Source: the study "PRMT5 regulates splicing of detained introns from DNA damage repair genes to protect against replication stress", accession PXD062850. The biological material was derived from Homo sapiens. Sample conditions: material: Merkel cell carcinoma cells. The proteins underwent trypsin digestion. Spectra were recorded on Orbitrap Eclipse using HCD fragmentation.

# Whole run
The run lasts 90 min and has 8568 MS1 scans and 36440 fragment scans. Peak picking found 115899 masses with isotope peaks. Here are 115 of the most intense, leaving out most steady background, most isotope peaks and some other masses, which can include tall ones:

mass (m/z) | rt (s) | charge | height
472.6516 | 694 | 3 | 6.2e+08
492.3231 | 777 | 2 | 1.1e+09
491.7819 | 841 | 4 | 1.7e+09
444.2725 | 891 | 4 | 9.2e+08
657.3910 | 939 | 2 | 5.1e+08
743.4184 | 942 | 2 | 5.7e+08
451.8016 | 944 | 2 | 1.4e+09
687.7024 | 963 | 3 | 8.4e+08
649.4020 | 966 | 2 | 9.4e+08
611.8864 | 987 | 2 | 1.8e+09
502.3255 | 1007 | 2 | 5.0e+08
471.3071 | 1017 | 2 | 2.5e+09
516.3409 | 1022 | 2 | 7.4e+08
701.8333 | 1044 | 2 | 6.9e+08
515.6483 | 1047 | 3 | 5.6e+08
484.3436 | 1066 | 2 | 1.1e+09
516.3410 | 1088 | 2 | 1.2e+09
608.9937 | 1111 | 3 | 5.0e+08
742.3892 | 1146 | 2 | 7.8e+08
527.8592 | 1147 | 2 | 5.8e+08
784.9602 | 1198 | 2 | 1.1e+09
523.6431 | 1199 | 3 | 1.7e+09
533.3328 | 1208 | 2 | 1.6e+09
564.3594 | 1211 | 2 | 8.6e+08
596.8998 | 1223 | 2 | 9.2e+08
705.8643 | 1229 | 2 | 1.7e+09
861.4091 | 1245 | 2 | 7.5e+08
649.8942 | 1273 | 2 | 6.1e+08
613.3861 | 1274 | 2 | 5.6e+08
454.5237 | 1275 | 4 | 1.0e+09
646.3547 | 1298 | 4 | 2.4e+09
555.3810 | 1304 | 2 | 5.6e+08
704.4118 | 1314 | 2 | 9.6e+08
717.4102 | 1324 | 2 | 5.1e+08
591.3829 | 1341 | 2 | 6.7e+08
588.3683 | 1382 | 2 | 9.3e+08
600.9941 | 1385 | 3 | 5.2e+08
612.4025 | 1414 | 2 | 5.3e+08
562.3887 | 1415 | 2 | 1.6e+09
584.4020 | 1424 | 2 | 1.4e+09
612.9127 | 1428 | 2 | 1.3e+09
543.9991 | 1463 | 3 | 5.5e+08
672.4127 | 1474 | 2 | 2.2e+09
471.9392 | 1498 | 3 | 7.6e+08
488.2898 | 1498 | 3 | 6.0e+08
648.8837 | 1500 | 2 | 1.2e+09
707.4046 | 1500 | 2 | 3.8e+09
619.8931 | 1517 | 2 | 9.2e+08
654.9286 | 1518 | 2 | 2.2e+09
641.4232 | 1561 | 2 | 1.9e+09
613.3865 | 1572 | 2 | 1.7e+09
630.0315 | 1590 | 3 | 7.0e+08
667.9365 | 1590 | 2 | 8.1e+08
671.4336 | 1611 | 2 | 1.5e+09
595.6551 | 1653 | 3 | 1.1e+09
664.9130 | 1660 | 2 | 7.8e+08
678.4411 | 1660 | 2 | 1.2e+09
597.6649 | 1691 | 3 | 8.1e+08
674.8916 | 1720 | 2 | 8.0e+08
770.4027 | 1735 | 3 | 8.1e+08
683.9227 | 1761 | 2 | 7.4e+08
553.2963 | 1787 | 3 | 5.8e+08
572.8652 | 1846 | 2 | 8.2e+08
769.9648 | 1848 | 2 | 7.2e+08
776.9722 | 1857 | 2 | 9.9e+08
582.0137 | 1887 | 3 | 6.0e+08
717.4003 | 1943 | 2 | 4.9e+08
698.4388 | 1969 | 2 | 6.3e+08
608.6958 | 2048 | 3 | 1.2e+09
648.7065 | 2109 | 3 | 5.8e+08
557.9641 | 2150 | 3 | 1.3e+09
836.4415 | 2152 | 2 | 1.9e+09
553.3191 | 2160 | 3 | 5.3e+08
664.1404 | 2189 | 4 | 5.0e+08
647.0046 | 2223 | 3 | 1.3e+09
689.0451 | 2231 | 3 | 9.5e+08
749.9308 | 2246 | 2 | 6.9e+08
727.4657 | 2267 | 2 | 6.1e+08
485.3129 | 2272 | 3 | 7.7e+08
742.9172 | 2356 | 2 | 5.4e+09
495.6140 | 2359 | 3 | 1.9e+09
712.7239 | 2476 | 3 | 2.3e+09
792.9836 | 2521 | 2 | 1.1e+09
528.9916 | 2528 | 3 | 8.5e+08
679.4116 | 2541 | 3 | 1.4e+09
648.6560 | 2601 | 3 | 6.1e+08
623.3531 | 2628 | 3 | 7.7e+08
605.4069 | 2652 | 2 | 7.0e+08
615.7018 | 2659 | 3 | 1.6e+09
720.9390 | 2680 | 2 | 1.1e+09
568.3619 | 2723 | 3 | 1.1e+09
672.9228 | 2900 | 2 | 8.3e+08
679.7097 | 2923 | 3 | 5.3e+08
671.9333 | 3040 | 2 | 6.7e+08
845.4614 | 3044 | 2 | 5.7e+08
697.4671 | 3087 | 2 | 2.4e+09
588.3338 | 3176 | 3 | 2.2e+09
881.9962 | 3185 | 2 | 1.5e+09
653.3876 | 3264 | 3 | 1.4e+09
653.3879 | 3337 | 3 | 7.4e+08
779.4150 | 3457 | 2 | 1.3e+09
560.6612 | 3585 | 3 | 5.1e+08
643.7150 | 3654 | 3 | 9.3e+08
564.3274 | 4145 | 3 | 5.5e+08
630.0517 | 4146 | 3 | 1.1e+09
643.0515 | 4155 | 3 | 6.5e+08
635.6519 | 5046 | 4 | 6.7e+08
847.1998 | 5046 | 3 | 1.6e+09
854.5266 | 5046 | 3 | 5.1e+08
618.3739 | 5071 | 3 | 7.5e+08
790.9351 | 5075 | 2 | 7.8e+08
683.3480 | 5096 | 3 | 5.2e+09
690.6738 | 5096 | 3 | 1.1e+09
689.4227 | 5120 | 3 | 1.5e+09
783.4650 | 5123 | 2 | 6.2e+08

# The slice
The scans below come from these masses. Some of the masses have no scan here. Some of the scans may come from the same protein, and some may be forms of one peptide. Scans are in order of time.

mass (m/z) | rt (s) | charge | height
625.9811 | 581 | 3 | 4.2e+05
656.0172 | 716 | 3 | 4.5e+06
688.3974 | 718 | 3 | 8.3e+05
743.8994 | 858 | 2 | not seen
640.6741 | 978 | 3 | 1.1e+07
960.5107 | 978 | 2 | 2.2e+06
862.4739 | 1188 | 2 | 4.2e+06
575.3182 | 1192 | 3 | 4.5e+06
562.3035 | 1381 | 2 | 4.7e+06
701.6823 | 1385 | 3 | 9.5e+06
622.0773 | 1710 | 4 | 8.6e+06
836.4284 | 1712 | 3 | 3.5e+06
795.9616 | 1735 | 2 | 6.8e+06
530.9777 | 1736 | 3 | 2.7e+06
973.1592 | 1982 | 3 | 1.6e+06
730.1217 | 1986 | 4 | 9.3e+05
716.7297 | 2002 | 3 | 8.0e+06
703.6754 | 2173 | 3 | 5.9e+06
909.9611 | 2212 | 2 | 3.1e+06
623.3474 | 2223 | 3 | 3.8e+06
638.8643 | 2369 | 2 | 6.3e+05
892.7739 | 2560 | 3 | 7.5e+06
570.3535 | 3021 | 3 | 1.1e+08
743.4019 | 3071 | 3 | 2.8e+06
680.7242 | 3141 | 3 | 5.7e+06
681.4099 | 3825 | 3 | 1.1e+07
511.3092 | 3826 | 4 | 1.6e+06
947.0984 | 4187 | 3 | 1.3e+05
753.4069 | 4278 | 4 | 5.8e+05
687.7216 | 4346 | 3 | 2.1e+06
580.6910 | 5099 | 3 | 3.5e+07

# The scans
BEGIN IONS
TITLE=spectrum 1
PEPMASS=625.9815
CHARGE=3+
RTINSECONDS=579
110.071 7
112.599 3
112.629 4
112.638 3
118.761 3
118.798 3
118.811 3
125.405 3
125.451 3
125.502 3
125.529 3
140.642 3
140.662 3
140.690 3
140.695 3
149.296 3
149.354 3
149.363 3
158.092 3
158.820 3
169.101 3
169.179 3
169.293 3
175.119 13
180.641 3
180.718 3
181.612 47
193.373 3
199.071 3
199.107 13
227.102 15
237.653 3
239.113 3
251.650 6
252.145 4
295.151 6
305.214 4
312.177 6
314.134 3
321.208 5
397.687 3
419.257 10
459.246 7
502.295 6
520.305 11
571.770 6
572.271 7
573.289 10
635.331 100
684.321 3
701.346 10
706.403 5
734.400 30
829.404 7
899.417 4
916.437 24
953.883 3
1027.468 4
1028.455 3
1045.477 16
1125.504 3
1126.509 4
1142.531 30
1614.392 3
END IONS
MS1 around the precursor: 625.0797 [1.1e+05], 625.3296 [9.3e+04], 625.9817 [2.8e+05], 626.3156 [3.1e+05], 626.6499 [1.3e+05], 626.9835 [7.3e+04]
Explained peaks:
110.071  immonium H
158.092  y1-NH3
175.119  y1
199.107  internal PE-CO
227.102  internal PE
295.151  y2-NH3
305.214  tag ion
312.177  y2
314.134  internal PES
419.257  b1
459.246  y3
502.295  b2-H2O
520.305  b2
571.770  y9^2+
572.271  y9^2+ isotope
573.289  y4
635.331  b3
684.321  y5-NH3
701.346  y5
706.403  a4
734.400  b4
829.404  y6
899.417  y7-NH3
916.437  y7
1027.468  y8-H2O
1028.455  y8-NH3
1045.477  y8
1125.504  y9-NH3
1126.509  y9-NH3 isotope
1142.531  y9
Peptide: (tmtpro)-NTDVPESQQNFHR
Probability: 0.99

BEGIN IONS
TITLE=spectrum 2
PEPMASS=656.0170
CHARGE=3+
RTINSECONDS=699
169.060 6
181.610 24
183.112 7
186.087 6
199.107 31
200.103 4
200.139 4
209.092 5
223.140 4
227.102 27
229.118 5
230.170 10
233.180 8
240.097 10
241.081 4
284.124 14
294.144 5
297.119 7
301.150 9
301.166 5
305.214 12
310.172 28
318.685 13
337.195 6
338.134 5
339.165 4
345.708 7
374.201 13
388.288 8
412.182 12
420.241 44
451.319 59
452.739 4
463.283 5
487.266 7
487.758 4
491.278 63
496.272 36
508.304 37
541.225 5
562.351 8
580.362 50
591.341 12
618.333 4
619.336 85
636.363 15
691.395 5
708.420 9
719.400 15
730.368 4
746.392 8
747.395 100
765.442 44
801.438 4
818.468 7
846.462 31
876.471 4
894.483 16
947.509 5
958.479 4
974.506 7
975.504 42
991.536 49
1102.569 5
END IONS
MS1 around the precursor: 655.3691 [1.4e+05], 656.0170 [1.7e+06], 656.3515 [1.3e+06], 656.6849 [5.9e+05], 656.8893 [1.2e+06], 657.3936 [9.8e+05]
Explained peaks:
186.087  internal GQ
199.107  internal EP-CO
200.103  internal AQ
209.092  internal EP-H2O
227.102  internal EP
229.118  internal VE
284.124  internal PEG
305.214  tag ion
345.708  y3-H2O^2+
412.182  internal PEGQ
420.241  b1
451.319  y1
463.283  a2
487.266  y6-H2O^2+
487.758  y6-NH3^2+
491.278  b2
496.272  y6^2+
541.225  internal PEGQE
562.351  y2-H2O
580.362  y2
591.341  a3
619.336  b3
691.395  y3-NH3
708.420  y3
719.400  a4
730.368  b4-NH3
747.395  b4
765.442  y4
818.468  a5
846.462  b5
876.471  y5-H2O
894.483  y5
947.509  a6
958.479  b6-NH3
974.506  y6-NH3
975.504  b6
991.536  y6
1102.569  y7-H2O
Peptide: (tmtpro)-DAQQVEPEGQEK(tmtpro)
Probability: 0.99

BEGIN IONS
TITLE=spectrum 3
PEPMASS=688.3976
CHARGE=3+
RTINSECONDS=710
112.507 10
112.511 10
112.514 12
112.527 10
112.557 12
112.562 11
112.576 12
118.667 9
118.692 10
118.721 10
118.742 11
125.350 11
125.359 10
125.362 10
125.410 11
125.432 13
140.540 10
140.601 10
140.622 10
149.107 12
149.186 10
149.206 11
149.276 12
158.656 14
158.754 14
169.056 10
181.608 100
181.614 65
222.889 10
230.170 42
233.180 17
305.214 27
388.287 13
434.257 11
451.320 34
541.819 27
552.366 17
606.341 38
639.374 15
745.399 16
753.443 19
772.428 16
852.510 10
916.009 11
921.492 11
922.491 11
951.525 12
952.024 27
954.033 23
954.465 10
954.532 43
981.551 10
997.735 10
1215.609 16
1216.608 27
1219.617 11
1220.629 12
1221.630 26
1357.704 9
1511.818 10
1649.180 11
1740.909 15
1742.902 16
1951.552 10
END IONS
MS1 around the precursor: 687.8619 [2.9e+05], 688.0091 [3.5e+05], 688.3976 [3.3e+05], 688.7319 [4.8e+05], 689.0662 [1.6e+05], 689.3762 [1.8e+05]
Explained peaks:
305.214  tag ion
451.320  y1
541.819  b4^2+
552.366  y2
606.341  b5^2+
753.443  y4
852.510  y5
981.551  y6
1511.818  b8
Peptide: (tmtpro)-K(tmtpro)ETDEVSNTK(tmtpro)
Probability: 0.98

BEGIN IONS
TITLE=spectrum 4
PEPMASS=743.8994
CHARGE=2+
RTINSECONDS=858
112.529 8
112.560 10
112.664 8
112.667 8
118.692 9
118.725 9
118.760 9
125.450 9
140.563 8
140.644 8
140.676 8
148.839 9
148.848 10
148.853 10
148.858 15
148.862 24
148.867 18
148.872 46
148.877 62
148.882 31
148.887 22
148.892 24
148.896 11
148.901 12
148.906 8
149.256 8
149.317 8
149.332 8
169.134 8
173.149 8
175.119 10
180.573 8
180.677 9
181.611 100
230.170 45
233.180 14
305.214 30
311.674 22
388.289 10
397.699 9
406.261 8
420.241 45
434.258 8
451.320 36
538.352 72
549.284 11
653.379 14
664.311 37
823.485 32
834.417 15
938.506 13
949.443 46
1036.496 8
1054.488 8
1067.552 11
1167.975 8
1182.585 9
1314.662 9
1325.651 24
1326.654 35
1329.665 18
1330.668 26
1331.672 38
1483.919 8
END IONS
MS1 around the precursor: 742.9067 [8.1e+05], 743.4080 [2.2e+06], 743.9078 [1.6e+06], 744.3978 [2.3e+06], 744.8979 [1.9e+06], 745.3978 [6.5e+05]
Explained peaks:
305.214  tag ion
420.241  b1
451.320  y1
538.352  y2
549.284  b2
653.379  y3
664.311  b3
823.485  y5
834.417  b5
938.506  y6
949.443  b6
1067.552  y7
Peptide: (tmtpro)-DEDGLDSK(tmtpro)
Probability: 0.99

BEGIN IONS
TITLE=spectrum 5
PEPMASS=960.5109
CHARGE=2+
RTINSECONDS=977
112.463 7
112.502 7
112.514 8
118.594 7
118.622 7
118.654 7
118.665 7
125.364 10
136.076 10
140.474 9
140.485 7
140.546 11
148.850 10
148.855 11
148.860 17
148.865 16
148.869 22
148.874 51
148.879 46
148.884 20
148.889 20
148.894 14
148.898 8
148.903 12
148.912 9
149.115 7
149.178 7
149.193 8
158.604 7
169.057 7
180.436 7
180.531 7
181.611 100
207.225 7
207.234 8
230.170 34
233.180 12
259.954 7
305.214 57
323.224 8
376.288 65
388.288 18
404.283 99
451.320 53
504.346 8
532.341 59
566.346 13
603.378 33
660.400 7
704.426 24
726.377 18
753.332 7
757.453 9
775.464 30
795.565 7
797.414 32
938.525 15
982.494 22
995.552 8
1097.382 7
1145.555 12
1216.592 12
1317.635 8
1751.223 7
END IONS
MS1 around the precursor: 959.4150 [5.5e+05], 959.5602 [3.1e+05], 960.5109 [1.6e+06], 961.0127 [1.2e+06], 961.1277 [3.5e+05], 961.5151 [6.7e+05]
Explained peaks:
136.076  immonium Y
305.214  tag ion
376.288  a1
404.283  b1
451.320  y1
504.346  a2
532.341  b2
566.346  y2
603.378  b3
704.426  b4
726.377  y3
757.453  b5-H2O
775.464  b5
797.414  y4
938.525  b6
982.494  y6
995.552  b7
1145.555  y7
1216.592  y8
1317.635  y9
Peptide: (tmtpro)-VQATAYGQAC(cam)DK(tmtpro)
Probability: 0.99

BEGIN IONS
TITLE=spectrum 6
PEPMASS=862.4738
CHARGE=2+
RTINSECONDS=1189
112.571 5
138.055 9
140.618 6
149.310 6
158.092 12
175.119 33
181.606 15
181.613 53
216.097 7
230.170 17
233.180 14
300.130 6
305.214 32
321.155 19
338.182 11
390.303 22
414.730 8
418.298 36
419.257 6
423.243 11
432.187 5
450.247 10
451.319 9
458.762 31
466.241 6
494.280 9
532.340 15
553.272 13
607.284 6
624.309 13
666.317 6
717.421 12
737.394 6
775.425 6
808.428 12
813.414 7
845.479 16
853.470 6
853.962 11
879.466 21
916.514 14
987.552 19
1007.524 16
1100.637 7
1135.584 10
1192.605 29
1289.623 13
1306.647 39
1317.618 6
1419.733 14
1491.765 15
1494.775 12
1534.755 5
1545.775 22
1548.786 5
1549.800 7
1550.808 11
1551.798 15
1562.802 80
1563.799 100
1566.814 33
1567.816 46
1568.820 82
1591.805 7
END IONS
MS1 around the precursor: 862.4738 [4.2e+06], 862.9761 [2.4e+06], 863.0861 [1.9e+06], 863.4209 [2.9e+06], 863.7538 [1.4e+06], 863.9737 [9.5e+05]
Explained peaks:
158.092  y1-NH3
175.119  y1
300.130  internal NGQ
305.214  tag ion
321.155  y2-NH3
338.182  y2
390.303  a1
418.298  b1
466.241  y3
532.340  b2
553.272  y4
607.284  y5-NH3
624.309  y5
717.421  b4
737.394  y6
808.428  y7
845.479  b5
853.470  precursor-H2O^2+
853.962  precursor-NH3^2+
879.466  y8
916.514  b6
987.552  b7
1007.524  y9
1100.637  b8
1135.584  y10
1192.605  y11
1289.623  y12-NH3
1306.647  y12
Peptide: (tmtpro)-LNGQQAALASQYR
Probability: 0.99

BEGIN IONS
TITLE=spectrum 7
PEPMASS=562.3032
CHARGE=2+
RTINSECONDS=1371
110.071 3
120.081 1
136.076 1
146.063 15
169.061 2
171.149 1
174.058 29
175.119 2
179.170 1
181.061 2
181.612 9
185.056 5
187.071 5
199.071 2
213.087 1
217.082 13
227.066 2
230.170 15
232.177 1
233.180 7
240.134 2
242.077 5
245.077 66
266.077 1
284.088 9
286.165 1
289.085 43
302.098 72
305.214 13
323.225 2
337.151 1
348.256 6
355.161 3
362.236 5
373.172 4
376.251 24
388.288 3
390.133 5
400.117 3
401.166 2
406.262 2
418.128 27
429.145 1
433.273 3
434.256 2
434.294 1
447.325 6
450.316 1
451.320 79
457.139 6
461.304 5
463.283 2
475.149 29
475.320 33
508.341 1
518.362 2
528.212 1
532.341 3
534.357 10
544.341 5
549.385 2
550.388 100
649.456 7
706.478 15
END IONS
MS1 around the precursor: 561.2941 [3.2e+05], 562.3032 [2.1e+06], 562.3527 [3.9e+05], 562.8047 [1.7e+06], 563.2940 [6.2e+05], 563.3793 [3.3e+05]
Explained peaks:
146.063  a1
169.061  internal EG-H2O
174.058  b1
187.071  internal EG
217.082  internal DE-CO
227.066  internal DE-H2O
245.077  internal DE
284.088  internal DEG-H2O
289.085  b2
302.098  internal DEG
305.214  tag ion
390.133  a3
400.117  b3-H2O
401.166  internal DEGV
418.128  b3
434.294  y1-NH3
451.320  y1
457.139  b4-H2O
475.149  b4
550.388  y2
649.456  y3
706.478  y4
Peptide: (ac)-MDEGVVK(tmtpro)
Probability: 0.99

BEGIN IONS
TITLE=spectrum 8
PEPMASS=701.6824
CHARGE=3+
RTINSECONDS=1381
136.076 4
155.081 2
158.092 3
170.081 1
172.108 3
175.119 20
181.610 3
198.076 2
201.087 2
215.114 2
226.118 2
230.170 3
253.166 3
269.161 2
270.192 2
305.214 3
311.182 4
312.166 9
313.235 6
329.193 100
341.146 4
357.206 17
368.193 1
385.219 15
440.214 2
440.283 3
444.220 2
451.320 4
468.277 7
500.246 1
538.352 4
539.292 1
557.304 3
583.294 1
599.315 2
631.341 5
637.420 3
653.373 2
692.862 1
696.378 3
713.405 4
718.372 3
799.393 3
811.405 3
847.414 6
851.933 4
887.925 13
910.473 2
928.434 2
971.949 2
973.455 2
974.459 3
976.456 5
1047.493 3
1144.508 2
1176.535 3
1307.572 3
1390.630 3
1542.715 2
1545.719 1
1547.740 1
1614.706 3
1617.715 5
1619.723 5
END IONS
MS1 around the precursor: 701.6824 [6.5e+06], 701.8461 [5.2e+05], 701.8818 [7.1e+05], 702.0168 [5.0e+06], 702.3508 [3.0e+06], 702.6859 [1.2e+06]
Explained peaks:
136.076  immonium Y
155.081  internal PG
158.092  y1-NH3
175.119  y1
201.087  internal EA
215.114  y2-NH3
270.192  internal LR
305.214  tag ion
311.182  y3-H2O
312.166  y3-NH3
329.193  y3
357.206  y6^2+
385.219  internal DLR
440.283  a1
444.220  y4
468.277  b1
500.246  internal DLRD
583.294  y5-NH3
631.341  b2
696.378  y6-NH3
713.405  y6
718.372  b3
811.405  y7-NH3
847.414  b4
887.925  b12^2+
910.473  y8-NH3
976.456  b5
1047.493  b6
1176.535  b7
1390.630  b9
Peptide: (tmtpro)-YYSEEAEVDLRDPGR
Probability: 0.99

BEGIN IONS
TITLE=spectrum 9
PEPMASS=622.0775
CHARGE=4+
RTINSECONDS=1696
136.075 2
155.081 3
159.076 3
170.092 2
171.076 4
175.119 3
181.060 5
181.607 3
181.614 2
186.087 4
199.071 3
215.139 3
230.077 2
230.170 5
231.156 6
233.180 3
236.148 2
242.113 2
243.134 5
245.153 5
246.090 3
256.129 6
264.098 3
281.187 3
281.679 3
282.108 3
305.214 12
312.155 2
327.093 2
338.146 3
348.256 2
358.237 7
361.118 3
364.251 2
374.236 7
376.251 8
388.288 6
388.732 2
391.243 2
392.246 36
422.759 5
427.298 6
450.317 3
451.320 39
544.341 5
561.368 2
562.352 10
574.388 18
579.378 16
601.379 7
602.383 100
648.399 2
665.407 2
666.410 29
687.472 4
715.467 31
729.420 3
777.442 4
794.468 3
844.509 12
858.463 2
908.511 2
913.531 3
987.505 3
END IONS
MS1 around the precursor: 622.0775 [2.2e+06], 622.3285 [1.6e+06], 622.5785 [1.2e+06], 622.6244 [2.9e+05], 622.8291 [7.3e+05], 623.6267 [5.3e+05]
Explained peaks:
186.087  internal AN
215.139  internal IE-CO
230.077  internal DN
243.134  internal IE
246.090  internal NM
281.679  y2-NH3^2+
305.214  tag ion
361.118  internal NMD
364.251  a1
388.732  y4-H2O^2+
392.246  b1
451.320  y1
561.368  y2-H2O
562.352  y2-NH3
574.388  a3
579.378  y2
602.383  b3
648.399  y3-H2O
666.410  y3
687.472  a4
715.467  b4
777.442  y4-NH3
794.468  y4
844.509  b5
908.511  y5
913.531  b6-H2O
Peptide: (tmtpro)-SPLIESTANMDNNQSQK(tmtpro)
Probability: 0.99

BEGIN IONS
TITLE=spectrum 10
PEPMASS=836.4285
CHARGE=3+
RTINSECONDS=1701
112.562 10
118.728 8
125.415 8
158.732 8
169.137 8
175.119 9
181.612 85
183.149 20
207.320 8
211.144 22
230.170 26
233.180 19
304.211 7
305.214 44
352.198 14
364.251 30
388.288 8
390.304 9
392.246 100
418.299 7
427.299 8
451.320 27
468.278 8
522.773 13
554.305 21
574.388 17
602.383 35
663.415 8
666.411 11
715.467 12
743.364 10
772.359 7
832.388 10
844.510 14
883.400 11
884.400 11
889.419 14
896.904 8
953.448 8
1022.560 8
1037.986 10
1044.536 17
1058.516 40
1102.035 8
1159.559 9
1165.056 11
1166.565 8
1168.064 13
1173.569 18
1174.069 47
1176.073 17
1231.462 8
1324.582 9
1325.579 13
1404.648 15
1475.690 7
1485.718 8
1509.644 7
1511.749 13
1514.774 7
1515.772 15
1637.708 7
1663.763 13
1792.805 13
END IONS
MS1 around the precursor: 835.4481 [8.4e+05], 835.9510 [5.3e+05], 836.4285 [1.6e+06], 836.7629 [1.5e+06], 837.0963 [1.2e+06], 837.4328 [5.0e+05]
Compared with scan 9, this peptide measures about 21.98 Da heavier. Shared peaks include scan 9's b1, b3, b4, b5, y1 and y3.
Explained peaks:
305.214  tag ion
364.251  a1
392.246  b1
451.320  y1
574.388  a3
602.383  b3
666.411  y3
715.467  b4
832.388  y12^2+
844.510  b5
896.904  y13^2+
953.448  y14^2+
1022.560  y6
1058.516  y16^2+
1159.559  y7
1404.648  y9
1475.690  y10
1485.718  b11
1663.763  y12
1792.805  y13
Peptide: (tmtpro)-SPLIESTANMDNNQSQK(tmtpro), carrying a sodium ion in place of a proton (+21.982 Da) at an undetermined site
Probability: 0.90

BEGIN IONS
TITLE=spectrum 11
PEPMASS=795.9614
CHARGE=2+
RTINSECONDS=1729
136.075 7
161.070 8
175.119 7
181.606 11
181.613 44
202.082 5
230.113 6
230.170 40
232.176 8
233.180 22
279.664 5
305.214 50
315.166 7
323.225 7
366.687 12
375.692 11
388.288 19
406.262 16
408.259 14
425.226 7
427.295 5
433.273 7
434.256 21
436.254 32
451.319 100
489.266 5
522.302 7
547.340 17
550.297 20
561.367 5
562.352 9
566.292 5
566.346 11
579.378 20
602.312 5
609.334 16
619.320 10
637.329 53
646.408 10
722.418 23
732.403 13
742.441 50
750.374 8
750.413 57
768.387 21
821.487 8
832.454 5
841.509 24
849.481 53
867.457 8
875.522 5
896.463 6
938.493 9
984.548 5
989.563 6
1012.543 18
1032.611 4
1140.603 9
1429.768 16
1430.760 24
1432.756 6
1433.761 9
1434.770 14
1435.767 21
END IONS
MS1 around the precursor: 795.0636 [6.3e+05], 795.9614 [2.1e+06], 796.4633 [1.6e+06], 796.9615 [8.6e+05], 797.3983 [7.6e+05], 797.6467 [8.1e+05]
Explained peaks:
136.075  immonium Y
202.082  internal NS
305.214  tag ion
315.166  internal NSI
408.259  a1
436.254  b1
451.319  y1
522.302  a2
550.297  b2
561.367  y2-H2O
562.352  y2-NH3
579.378  y2
609.334  a3
619.320  b3-H2O
637.329  b3
722.418  a4
732.403  b4-H2O
742.441  y3
750.413  b4
821.487  a5
832.454  b5-NH3
841.509  y4
849.481  b5
984.548  a6
1012.543  b6
1140.603  b7
Peptide: (tmtpro)-MNSIVYQK(tmtpro)
Probability: 0.99

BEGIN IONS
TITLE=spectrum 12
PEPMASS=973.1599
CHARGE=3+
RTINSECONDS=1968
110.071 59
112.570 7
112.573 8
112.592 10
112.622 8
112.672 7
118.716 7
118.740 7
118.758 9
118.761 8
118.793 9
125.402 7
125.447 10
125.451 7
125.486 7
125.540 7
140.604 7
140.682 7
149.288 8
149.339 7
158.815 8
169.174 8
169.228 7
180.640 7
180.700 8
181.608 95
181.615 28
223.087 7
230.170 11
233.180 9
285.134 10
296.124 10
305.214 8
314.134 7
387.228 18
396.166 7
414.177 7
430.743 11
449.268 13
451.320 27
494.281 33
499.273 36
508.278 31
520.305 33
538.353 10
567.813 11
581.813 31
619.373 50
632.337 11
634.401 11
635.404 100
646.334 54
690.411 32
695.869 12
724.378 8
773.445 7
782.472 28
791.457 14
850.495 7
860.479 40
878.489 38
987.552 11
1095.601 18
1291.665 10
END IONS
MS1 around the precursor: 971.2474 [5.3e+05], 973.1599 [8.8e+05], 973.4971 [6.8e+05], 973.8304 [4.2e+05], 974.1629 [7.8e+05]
Explained peaks:
110.071  immonium H
285.134  internal HF
296.124  internal PSE-H2O
305.214  tag ion
314.134  internal PSE
396.166  internal HFE-H2O
414.177  internal HFE
449.268  b2
451.320  y1
499.273  b8-H2O^2+
508.278  b8^2+
520.305  b3
538.353  y2
581.813  b9^2+
619.373  b4
635.404  y3
646.334  b10^2+
690.411  b5
695.869  b11^2+
724.378  b12^2+
773.445  b6-H2O
782.472  y4
791.457  b6
850.495  a7
860.479  b7-H2O
878.489  b7
1095.601  y7
1291.665  b10
Peptide: (tmtpro)-GSAVATSHFEVGNTC(cam)PSEFPSK(tmtpro)
Probability: 0.99

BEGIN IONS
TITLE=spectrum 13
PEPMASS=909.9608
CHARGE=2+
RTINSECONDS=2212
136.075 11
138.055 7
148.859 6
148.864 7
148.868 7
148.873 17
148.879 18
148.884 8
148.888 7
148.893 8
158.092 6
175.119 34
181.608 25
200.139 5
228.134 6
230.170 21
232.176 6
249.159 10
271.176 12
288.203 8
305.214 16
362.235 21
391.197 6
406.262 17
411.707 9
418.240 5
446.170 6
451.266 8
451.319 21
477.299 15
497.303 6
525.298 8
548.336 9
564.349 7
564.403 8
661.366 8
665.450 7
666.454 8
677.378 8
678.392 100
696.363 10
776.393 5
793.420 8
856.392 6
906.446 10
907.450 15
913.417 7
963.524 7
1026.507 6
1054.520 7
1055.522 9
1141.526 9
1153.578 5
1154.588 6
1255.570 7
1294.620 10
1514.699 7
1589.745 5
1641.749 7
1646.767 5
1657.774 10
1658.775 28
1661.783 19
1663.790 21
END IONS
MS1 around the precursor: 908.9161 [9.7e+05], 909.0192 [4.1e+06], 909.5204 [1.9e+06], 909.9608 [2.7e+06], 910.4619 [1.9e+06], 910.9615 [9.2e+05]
Explained peaks:
136.075  immonium Y
158.092  y1-NH3
175.119  y1
200.139  internal NL-CO
228.134  internal NL
271.176  y2-NH3
288.203  y2
305.214  tag ion
362.235  b1
391.197  internal NLY
446.170  internal C(cam)GLD
451.266  y3
497.303  a2
525.298  b2
564.349  y4
661.366  y5-NH3
678.392  y5
696.363  b4
776.393  y6-NH3
793.420  y6
856.392  b5
913.417  b6
963.524  y8
1026.507  b7
1141.526  b8
1255.570  b9
1294.620  y11
1514.699  b11-NH3
Peptide: (tmtpro)-GYGNC(cam)GLDNLYLR
Probability: 0.99

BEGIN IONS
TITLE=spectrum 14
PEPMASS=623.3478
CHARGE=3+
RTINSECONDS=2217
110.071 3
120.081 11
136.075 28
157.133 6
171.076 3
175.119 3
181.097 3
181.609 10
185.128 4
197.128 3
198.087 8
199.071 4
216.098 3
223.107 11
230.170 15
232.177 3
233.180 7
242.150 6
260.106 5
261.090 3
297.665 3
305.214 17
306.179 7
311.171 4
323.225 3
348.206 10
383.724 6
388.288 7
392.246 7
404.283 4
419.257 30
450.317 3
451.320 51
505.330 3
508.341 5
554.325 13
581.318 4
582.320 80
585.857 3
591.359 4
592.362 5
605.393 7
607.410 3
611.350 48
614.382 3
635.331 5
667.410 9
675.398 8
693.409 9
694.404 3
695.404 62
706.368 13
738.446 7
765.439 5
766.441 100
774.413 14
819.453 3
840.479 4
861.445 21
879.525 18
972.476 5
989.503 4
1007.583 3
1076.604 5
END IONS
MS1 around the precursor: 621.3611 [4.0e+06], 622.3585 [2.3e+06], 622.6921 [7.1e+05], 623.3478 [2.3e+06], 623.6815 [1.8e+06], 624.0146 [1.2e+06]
Explained peaks:
136.075  immonium Y
157.133  internal LA-CO
185.128  internal LA
198.087  internal QS-H2O
216.098  internal QS
242.150  internal LQ
297.665  y2-NH3^2+
305.214  tag ion
306.179  y2^2+
419.257  b1
451.320  y1
554.325  a2
582.320  b2
611.350  y2
667.410  a3
695.404  b3
738.446  a4
766.441  b4
774.413  y3
861.445  y4
879.525  b5
972.476  y5-NH3
989.503  y5
1007.583  b6
1076.604  b7-H2O
Peptide: (tmtpro)-NYLALQSYC(cam)K(tmtpro)
Probability: 0.99

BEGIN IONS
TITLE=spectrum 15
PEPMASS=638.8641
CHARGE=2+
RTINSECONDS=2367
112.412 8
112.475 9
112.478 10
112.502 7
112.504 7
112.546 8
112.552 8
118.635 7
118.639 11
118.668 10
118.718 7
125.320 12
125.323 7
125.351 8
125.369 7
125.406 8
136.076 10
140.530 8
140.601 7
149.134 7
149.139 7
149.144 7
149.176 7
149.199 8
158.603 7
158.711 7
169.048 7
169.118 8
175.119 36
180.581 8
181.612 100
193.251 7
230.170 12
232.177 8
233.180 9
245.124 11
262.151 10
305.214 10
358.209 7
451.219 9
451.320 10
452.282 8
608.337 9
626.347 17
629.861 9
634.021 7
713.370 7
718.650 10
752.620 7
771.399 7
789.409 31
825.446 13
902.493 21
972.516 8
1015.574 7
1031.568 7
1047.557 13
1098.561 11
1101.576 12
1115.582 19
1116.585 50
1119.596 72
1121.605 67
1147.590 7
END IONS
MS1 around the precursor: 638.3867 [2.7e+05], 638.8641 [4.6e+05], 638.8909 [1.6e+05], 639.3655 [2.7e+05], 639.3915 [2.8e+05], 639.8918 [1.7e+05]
Explained peaks:
136.076  immonium Y
175.119  y1
245.124  y2-NH3
262.151  y2
305.214  tag ion
358.209  y3-NH3
451.219  internal SSYL
452.282  b1
608.337  b3-H2O
626.347  b3
629.861  precursor-H2O^2+
771.399  b4-H2O
789.409  b4
825.446  y7
902.493  b5
1015.574  b6
Peptide: (tmtpro)-FSSYLLSR
Probability: 0.99

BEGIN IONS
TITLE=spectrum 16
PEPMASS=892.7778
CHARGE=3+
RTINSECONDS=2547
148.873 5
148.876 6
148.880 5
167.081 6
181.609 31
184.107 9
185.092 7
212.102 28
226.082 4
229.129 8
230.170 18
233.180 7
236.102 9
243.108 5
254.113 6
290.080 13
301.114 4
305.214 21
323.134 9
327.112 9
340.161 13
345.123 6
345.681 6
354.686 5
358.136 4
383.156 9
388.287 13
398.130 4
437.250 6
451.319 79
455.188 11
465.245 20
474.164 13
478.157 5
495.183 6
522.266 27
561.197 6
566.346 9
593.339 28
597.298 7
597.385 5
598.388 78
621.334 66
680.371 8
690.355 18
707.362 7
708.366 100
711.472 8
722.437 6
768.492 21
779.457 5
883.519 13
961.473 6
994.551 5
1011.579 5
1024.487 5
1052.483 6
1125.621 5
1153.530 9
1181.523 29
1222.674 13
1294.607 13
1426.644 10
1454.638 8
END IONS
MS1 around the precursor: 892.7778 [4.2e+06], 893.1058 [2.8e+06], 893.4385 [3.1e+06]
Explained peaks:
167.081  internal SP-H2O
184.107  internal PN-CO
185.092  internal SP
212.102  internal PN
243.108  internal NQ
290.080  internal C(cam)E
301.114  internal QDG
305.214  tag ion
327.112  internal PSC(cam)-H2O
340.161  internal PNQ
345.123  internal PSC(cam)
358.136  internal NQD
437.250  a1
451.319  y1
455.188  internal PNQD
465.245  b1
474.164  internal PSC(cam)E
522.266  b2
593.339  a3
598.388  y2
621.334  b3
680.371  a4
690.355  b4-H2O
708.366  b4
711.472  y3
768.492  y4
883.519  y5
994.551  y6-NH3
1011.579  y6
1024.487  a7
1052.483  b7
1125.621  y7
1153.530  a8
1181.523  b8
1222.674  y8
1294.607  b9
1426.644  a10
1454.638  b10
Peptide: (tmtpro)-C(cam)GVSPSC(cam)ELC(cam)PNQDGIFK(tmtpro)
Probability: 0.99

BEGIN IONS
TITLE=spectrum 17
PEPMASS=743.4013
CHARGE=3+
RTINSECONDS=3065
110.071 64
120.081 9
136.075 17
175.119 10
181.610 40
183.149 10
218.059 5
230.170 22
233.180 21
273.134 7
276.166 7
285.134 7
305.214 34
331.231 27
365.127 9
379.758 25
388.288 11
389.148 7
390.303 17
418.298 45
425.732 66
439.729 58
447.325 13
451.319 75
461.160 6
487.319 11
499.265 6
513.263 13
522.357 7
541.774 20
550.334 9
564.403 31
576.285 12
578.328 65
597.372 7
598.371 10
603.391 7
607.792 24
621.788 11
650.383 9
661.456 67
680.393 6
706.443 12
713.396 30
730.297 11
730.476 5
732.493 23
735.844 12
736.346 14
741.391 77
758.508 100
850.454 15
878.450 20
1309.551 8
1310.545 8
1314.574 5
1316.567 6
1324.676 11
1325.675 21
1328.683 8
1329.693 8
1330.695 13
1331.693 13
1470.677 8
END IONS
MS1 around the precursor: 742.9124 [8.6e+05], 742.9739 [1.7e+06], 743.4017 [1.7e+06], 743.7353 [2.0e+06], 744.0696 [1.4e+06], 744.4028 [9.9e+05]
Explained peaks:
110.071  immonium H
120.081  immonium F
136.075  immonium Y
218.059  internal GC(cam)
285.134  internal HF
305.214  tag ion
331.231  y3^2+
365.127  internal FGC(cam)
379.758  y4^2+
389.148  internal C(cam)LD
390.303  a1
418.298  b1
439.729  b4^2+
451.319  y1
461.160  internal C(cam)YH
513.263  b5^2+
541.774  b6^2+
550.334  a2
564.403  y2
578.328  b2
621.788  b7^2+
661.456  y3
713.396  a3
735.844  b9^2+
736.346  b9^2+ isotope
741.391  b3
758.508  y4
850.454  a4
878.450  b4
1470.677  b9
Peptide: (tmtpro)-LC(cam)YHFGC(cam)LDPPLK(tmtpro)
Probability: 0.99

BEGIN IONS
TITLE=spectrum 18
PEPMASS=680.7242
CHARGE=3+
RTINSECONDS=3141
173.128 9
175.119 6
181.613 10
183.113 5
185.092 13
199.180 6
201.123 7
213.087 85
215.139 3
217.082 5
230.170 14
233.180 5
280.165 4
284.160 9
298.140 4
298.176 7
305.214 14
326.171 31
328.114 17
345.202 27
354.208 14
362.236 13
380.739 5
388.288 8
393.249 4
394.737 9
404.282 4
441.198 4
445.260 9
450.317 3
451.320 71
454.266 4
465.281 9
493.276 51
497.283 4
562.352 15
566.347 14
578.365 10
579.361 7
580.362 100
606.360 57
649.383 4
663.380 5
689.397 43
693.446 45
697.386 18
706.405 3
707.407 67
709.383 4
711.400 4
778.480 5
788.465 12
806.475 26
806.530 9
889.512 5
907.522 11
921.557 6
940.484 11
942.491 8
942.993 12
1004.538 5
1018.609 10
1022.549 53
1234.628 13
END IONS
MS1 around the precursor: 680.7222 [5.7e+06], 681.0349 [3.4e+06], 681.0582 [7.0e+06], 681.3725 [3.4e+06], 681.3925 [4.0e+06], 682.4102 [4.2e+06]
Explained peaks:
173.128  internal TV-CO
183.113  internal TV-H2O
185.092  internal DP-CO
201.123  internal TV
213.087  internal DP
215.139  internal IT
217.082  internal TD
305.214  tag ion
326.171  internal PDL
328.114  internal DPD
362.236  b1
441.198  internal DPDL
451.320  y1
465.281  a2
493.276  b2
562.352  y2-H2O
578.365  a3
580.362  y2
606.360  b3
689.397  b4-H2O
693.446  y3
707.407  b4
709.383  y10-NH3^2+
778.480  a5
788.465  b5-H2O
806.475  b5
806.530  y4
889.512  b6-H2O
907.522  b6
921.557  y5
1004.538  b7-H2O
1018.609  y6
1022.549  b7
1234.628  b9
Peptide: (tmtpro)-GMITVTDPDLIEK(tmtpro)
Probability: 0.99

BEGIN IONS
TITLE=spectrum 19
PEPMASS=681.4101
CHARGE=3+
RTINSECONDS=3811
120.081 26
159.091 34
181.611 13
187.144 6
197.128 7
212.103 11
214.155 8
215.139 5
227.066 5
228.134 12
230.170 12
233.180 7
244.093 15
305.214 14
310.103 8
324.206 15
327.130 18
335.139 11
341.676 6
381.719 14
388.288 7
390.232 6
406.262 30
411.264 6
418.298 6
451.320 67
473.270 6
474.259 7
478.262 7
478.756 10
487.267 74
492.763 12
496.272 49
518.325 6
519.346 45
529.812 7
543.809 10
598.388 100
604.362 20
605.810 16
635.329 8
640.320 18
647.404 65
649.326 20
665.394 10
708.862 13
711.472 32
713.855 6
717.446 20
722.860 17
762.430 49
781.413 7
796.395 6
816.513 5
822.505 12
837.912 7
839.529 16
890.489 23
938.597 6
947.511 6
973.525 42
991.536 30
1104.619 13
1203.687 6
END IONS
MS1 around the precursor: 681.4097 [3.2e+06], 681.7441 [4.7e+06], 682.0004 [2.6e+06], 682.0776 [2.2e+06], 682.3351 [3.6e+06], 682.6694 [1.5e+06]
Explained peaks:
120.081  immonium F
187.144  internal TL-CO
197.128  internal TL-H2O
215.139  internal TL
228.134  internal VQ
244.093  internal QD
305.214  tag ion
406.262  b1
451.320  y1
519.346  b2
598.388  y2
647.404  b3
711.472  y3
762.430  b4
822.505  y4-NH3
839.529  y4
890.489  b5
938.597  y5
973.525  b6-H2O
991.536  b6
1104.619  b7
1203.687  b8
Peptide: (tmtpro)-TLQDQTLVQIFK(tmtpro)
Probability: 0.99

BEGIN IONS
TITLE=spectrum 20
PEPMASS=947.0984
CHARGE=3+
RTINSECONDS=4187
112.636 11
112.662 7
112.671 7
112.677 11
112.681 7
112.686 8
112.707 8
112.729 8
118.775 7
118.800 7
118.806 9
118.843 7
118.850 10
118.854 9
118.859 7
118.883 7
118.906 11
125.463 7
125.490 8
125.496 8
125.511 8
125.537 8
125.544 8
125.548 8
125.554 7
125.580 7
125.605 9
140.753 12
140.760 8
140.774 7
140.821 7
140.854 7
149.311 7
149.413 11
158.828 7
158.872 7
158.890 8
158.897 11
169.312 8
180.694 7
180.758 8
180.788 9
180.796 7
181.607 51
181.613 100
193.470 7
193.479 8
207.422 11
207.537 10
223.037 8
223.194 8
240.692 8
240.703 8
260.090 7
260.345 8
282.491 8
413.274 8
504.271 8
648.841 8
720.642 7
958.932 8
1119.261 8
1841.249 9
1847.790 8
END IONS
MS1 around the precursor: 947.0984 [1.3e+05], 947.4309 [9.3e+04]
Explained peaks: none
Peptide: no reliable match

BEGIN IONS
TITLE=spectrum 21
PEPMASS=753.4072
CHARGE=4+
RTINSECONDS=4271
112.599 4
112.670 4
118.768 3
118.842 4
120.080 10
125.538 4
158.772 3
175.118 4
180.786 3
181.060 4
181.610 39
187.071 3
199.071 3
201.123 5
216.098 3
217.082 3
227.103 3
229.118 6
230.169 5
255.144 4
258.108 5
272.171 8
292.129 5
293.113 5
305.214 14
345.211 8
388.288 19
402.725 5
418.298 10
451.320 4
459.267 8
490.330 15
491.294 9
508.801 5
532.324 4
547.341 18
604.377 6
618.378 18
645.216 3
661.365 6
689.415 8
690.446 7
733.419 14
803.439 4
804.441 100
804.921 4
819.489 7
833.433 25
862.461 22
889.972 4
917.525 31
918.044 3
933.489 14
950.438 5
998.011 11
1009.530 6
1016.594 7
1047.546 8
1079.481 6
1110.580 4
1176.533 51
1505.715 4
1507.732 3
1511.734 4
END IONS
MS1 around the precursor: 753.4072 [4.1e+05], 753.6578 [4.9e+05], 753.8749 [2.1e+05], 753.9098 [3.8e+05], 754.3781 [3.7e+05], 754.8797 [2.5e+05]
Explained peaks:
120.080  immonium F
175.118  y1
187.071  internal AD
199.071  internal ES-H2O
201.123  internal SL
217.082  internal ES
227.103  internal PE
229.118  internal DI
255.144  y2-NH3
258.108  internal AAD
272.171  y2
305.214  tag ion
418.298  b1
490.330  internal GK(tmtpro)
532.324  y4
547.341  b2
618.378  b3
645.216  internal PEC(cam)EE
661.365  y5
689.415  b4
690.446  internal SLGK(tmtpro)
804.441  b5
804.921  y10^2+
833.433  y11^2+
889.972  y12^2+
917.525  b6
918.044  b12^2+
933.489  y13^2+
950.438  y7
998.011  y14^2+
1016.594  b7
1047.546  y15^2+
1079.481  y8
1176.533  y9
Peptide: (tmtpro)-LEAADIVESLGK(tmtpro)PEC(cam)EEFLPR
Probability: 0.99

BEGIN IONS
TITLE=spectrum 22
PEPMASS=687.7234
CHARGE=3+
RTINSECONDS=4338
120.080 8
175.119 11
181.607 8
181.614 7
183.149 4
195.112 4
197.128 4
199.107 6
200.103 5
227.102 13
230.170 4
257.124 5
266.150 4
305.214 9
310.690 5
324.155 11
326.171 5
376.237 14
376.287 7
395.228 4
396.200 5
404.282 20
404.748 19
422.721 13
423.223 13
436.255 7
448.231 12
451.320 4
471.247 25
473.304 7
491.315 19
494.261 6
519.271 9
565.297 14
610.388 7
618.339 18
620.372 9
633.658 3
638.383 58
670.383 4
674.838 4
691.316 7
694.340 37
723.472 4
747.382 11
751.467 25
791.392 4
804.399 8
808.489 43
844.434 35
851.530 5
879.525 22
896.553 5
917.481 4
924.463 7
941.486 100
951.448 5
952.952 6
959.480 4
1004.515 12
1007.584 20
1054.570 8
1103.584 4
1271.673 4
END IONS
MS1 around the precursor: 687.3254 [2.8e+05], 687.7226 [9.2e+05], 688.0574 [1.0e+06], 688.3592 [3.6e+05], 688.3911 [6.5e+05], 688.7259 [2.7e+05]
Explained peaks:
120.080  immonium F
175.119  y1
195.112  internal PP
199.107  internal PE-CO
200.103  internal AQ
227.102  internal PE
257.124  internal GAQ
305.214  tag ion
324.155  internal PPE
326.171  internal PEV
376.287  a1
404.282  b1
422.721  y8^2+
423.223  internal PPEV
436.255  internal QLPP
448.231  y4
471.247  y9^2+
473.304  b2-H2O
491.315  b2
494.261  internal PPEVA
519.271  y5
610.388  a3
618.339  y6
620.372  b3-H2O
638.383  b3
723.472  a4
747.382  y7
751.467  b4
808.489  b5
844.434  y8
851.530  a6
879.525  b6
924.463  y9-NH3
941.486  y9
1007.584  b7
1054.570  y10
Peptide: (tmtpro)-VSFLGAQLPPEVAAMAR
Probability: 0.99
Looks chimeric with: (tmtpro)-MEEPPAVSLLQDWSR, 3+, precursor 688.03. Ions: b2 565.297, y5 691.316, b3 694.340, b4 791.392, y6 804.399, y7 917.481, b6 959.480, y8 1004.515, y9 1103.584, y11 1271.673

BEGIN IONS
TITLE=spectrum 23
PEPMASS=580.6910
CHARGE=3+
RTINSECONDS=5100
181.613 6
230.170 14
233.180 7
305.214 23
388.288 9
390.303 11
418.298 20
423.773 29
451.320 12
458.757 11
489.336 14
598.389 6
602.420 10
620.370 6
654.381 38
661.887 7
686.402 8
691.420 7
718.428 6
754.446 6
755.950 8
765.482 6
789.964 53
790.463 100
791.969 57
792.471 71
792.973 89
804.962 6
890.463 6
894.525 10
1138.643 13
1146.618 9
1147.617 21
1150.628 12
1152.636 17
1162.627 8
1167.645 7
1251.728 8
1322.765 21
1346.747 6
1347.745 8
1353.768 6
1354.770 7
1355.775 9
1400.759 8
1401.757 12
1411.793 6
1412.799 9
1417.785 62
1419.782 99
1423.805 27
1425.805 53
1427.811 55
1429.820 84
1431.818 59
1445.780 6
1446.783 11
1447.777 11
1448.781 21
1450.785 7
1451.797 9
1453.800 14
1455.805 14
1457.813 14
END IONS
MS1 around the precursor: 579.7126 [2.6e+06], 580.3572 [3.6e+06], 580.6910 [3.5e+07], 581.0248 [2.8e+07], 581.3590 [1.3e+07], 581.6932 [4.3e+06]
Explained peaks: none
Peptide: no reliable match

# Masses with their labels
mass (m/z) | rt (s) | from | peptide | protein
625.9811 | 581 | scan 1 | (tmtpro)-NTDVPESQQNFHR | PHF3
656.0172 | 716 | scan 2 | (tmtpro)-DAQQVEPEGQEK(tmtpro) | PRRC2C
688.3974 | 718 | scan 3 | (tmtpro)-K(tmtpro)ETDEVSNTK(tmtpro) | PRRC2C
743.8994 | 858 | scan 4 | (tmtpro)-DEDGLDSK(tmtpro) | PHF3
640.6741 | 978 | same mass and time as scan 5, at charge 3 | (tmtpro)-VQATAYGQAC(cam)DK(tmtpro) | THOC5
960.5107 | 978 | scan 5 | (tmtpro)-VQATAYGQAC(cam)DK(tmtpro) | THOC5
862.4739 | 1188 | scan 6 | (tmtpro)-LNGQQAALASQYR | PRRC2C
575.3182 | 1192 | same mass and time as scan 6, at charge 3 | (tmtpro)-LNGQQAALASQYR | PRRC2C
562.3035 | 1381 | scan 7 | (ac)-MDEGVVK(tmtpro) | PHF3
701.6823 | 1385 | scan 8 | (tmtpro)-YYSEEAEVDLRDPGR | THOC5
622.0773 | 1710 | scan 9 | (tmtpro)-SPLIESTANMDNNQSQK(tmtpro) | PPP1R12A
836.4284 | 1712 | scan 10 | (tmtpro)-SPLIESTANMDNNQSQK(tmtpro) plus a sodium ion in place of a proton (+21.982 Da), site not determined | PPP1R12A
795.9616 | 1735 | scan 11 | (tmtpro)-MNSIVYQK(tmtpro) | PRRC2C
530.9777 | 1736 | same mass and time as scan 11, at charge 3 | (tmtpro)-MNSIVYQK(tmtpro) | PRRC2C
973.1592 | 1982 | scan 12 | (tmtpro)-GSAVATSHFEVGNTC(cam)PSEFPSK(tmtpro) | PHF3
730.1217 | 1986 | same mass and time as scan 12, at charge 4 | (tmtpro)-GSAVATSHFEVGNTC(cam)PSEFPSK(tmtpro) | PHF3
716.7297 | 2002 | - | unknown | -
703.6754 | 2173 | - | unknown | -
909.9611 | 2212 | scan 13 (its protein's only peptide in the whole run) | (tmtpro)-GYGNC(cam)GLDNLYLR | ZNF195 (rests on one peptide)
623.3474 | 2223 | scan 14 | (tmtpro)-NYLALQSYC(cam)K(tmtpro) | PHF14
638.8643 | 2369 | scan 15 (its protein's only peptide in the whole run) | (tmtpro)-FSSYLLSR | ERI3 (rests on one peptide)
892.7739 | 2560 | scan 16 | (tmtpro)-C(cam)GVSPSC(cam)ELC(cam)PNQDGIFK(tmtpro) | PHF14
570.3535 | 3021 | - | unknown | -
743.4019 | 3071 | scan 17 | (tmtpro)-LC(cam)YHFGC(cam)LDPPLK(tmtpro) | PHF14
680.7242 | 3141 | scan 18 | (tmtpro)-GMITVTDPDLIEK(tmtpro) | UBA6
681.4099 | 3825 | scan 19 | (tmtpro)-TLQDQTLVQIFK(tmtpro) | PHF3
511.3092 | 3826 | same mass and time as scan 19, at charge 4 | (tmtpro)-TLQDQTLVQIFK(tmtpro) | PHF3
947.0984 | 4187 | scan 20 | unknown | -
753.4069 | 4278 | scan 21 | (tmtpro)-LEAADIVESLGK(tmtpro)PEC(cam)EEFLPR | UBA6
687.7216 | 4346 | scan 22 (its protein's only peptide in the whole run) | (tmtpro)-VSFLGAQLPPEVAAMAR | COMMD5 (rests on one peptide)
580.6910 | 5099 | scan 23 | unknown | -

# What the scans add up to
- Scans 1, 4, 7, 12 and 19: 5 peptides of PHD finger protein 3 (PHF3, Q92576). These scans cover residues 89-95, 230-237, 531-543, 579-590 and 1757-1778 of its 2039 residues.
- Scans 2, 3, 6 and 11: 4 peptides of Protein PRRC2C (PRRC2C, Q9Y520). These scans cover residues 230-242, 365-374, 2130-2141 and 2702-2709 of its 2896 residues.
- Scans 5 and 8: 2 peptides of THO complex subunit 5 (THOC5, Q13769). These scans cover residues 36-50 and 273-284 of its 683 residues.
- Scans 14, 16 and 17: 3 peptides of PHD finger protein 14 (PHF14, O94880). These scans cover residues 379-396, 510-519 and 891-903 of its 948 residues.
- Scans 18 and 21: 2 peptides of Ubiquitin-like modifier-activating enzyme 6 (UBA6, A0AVT1). These scans cover residues 419-439 and 491-503 of its 1052 residues.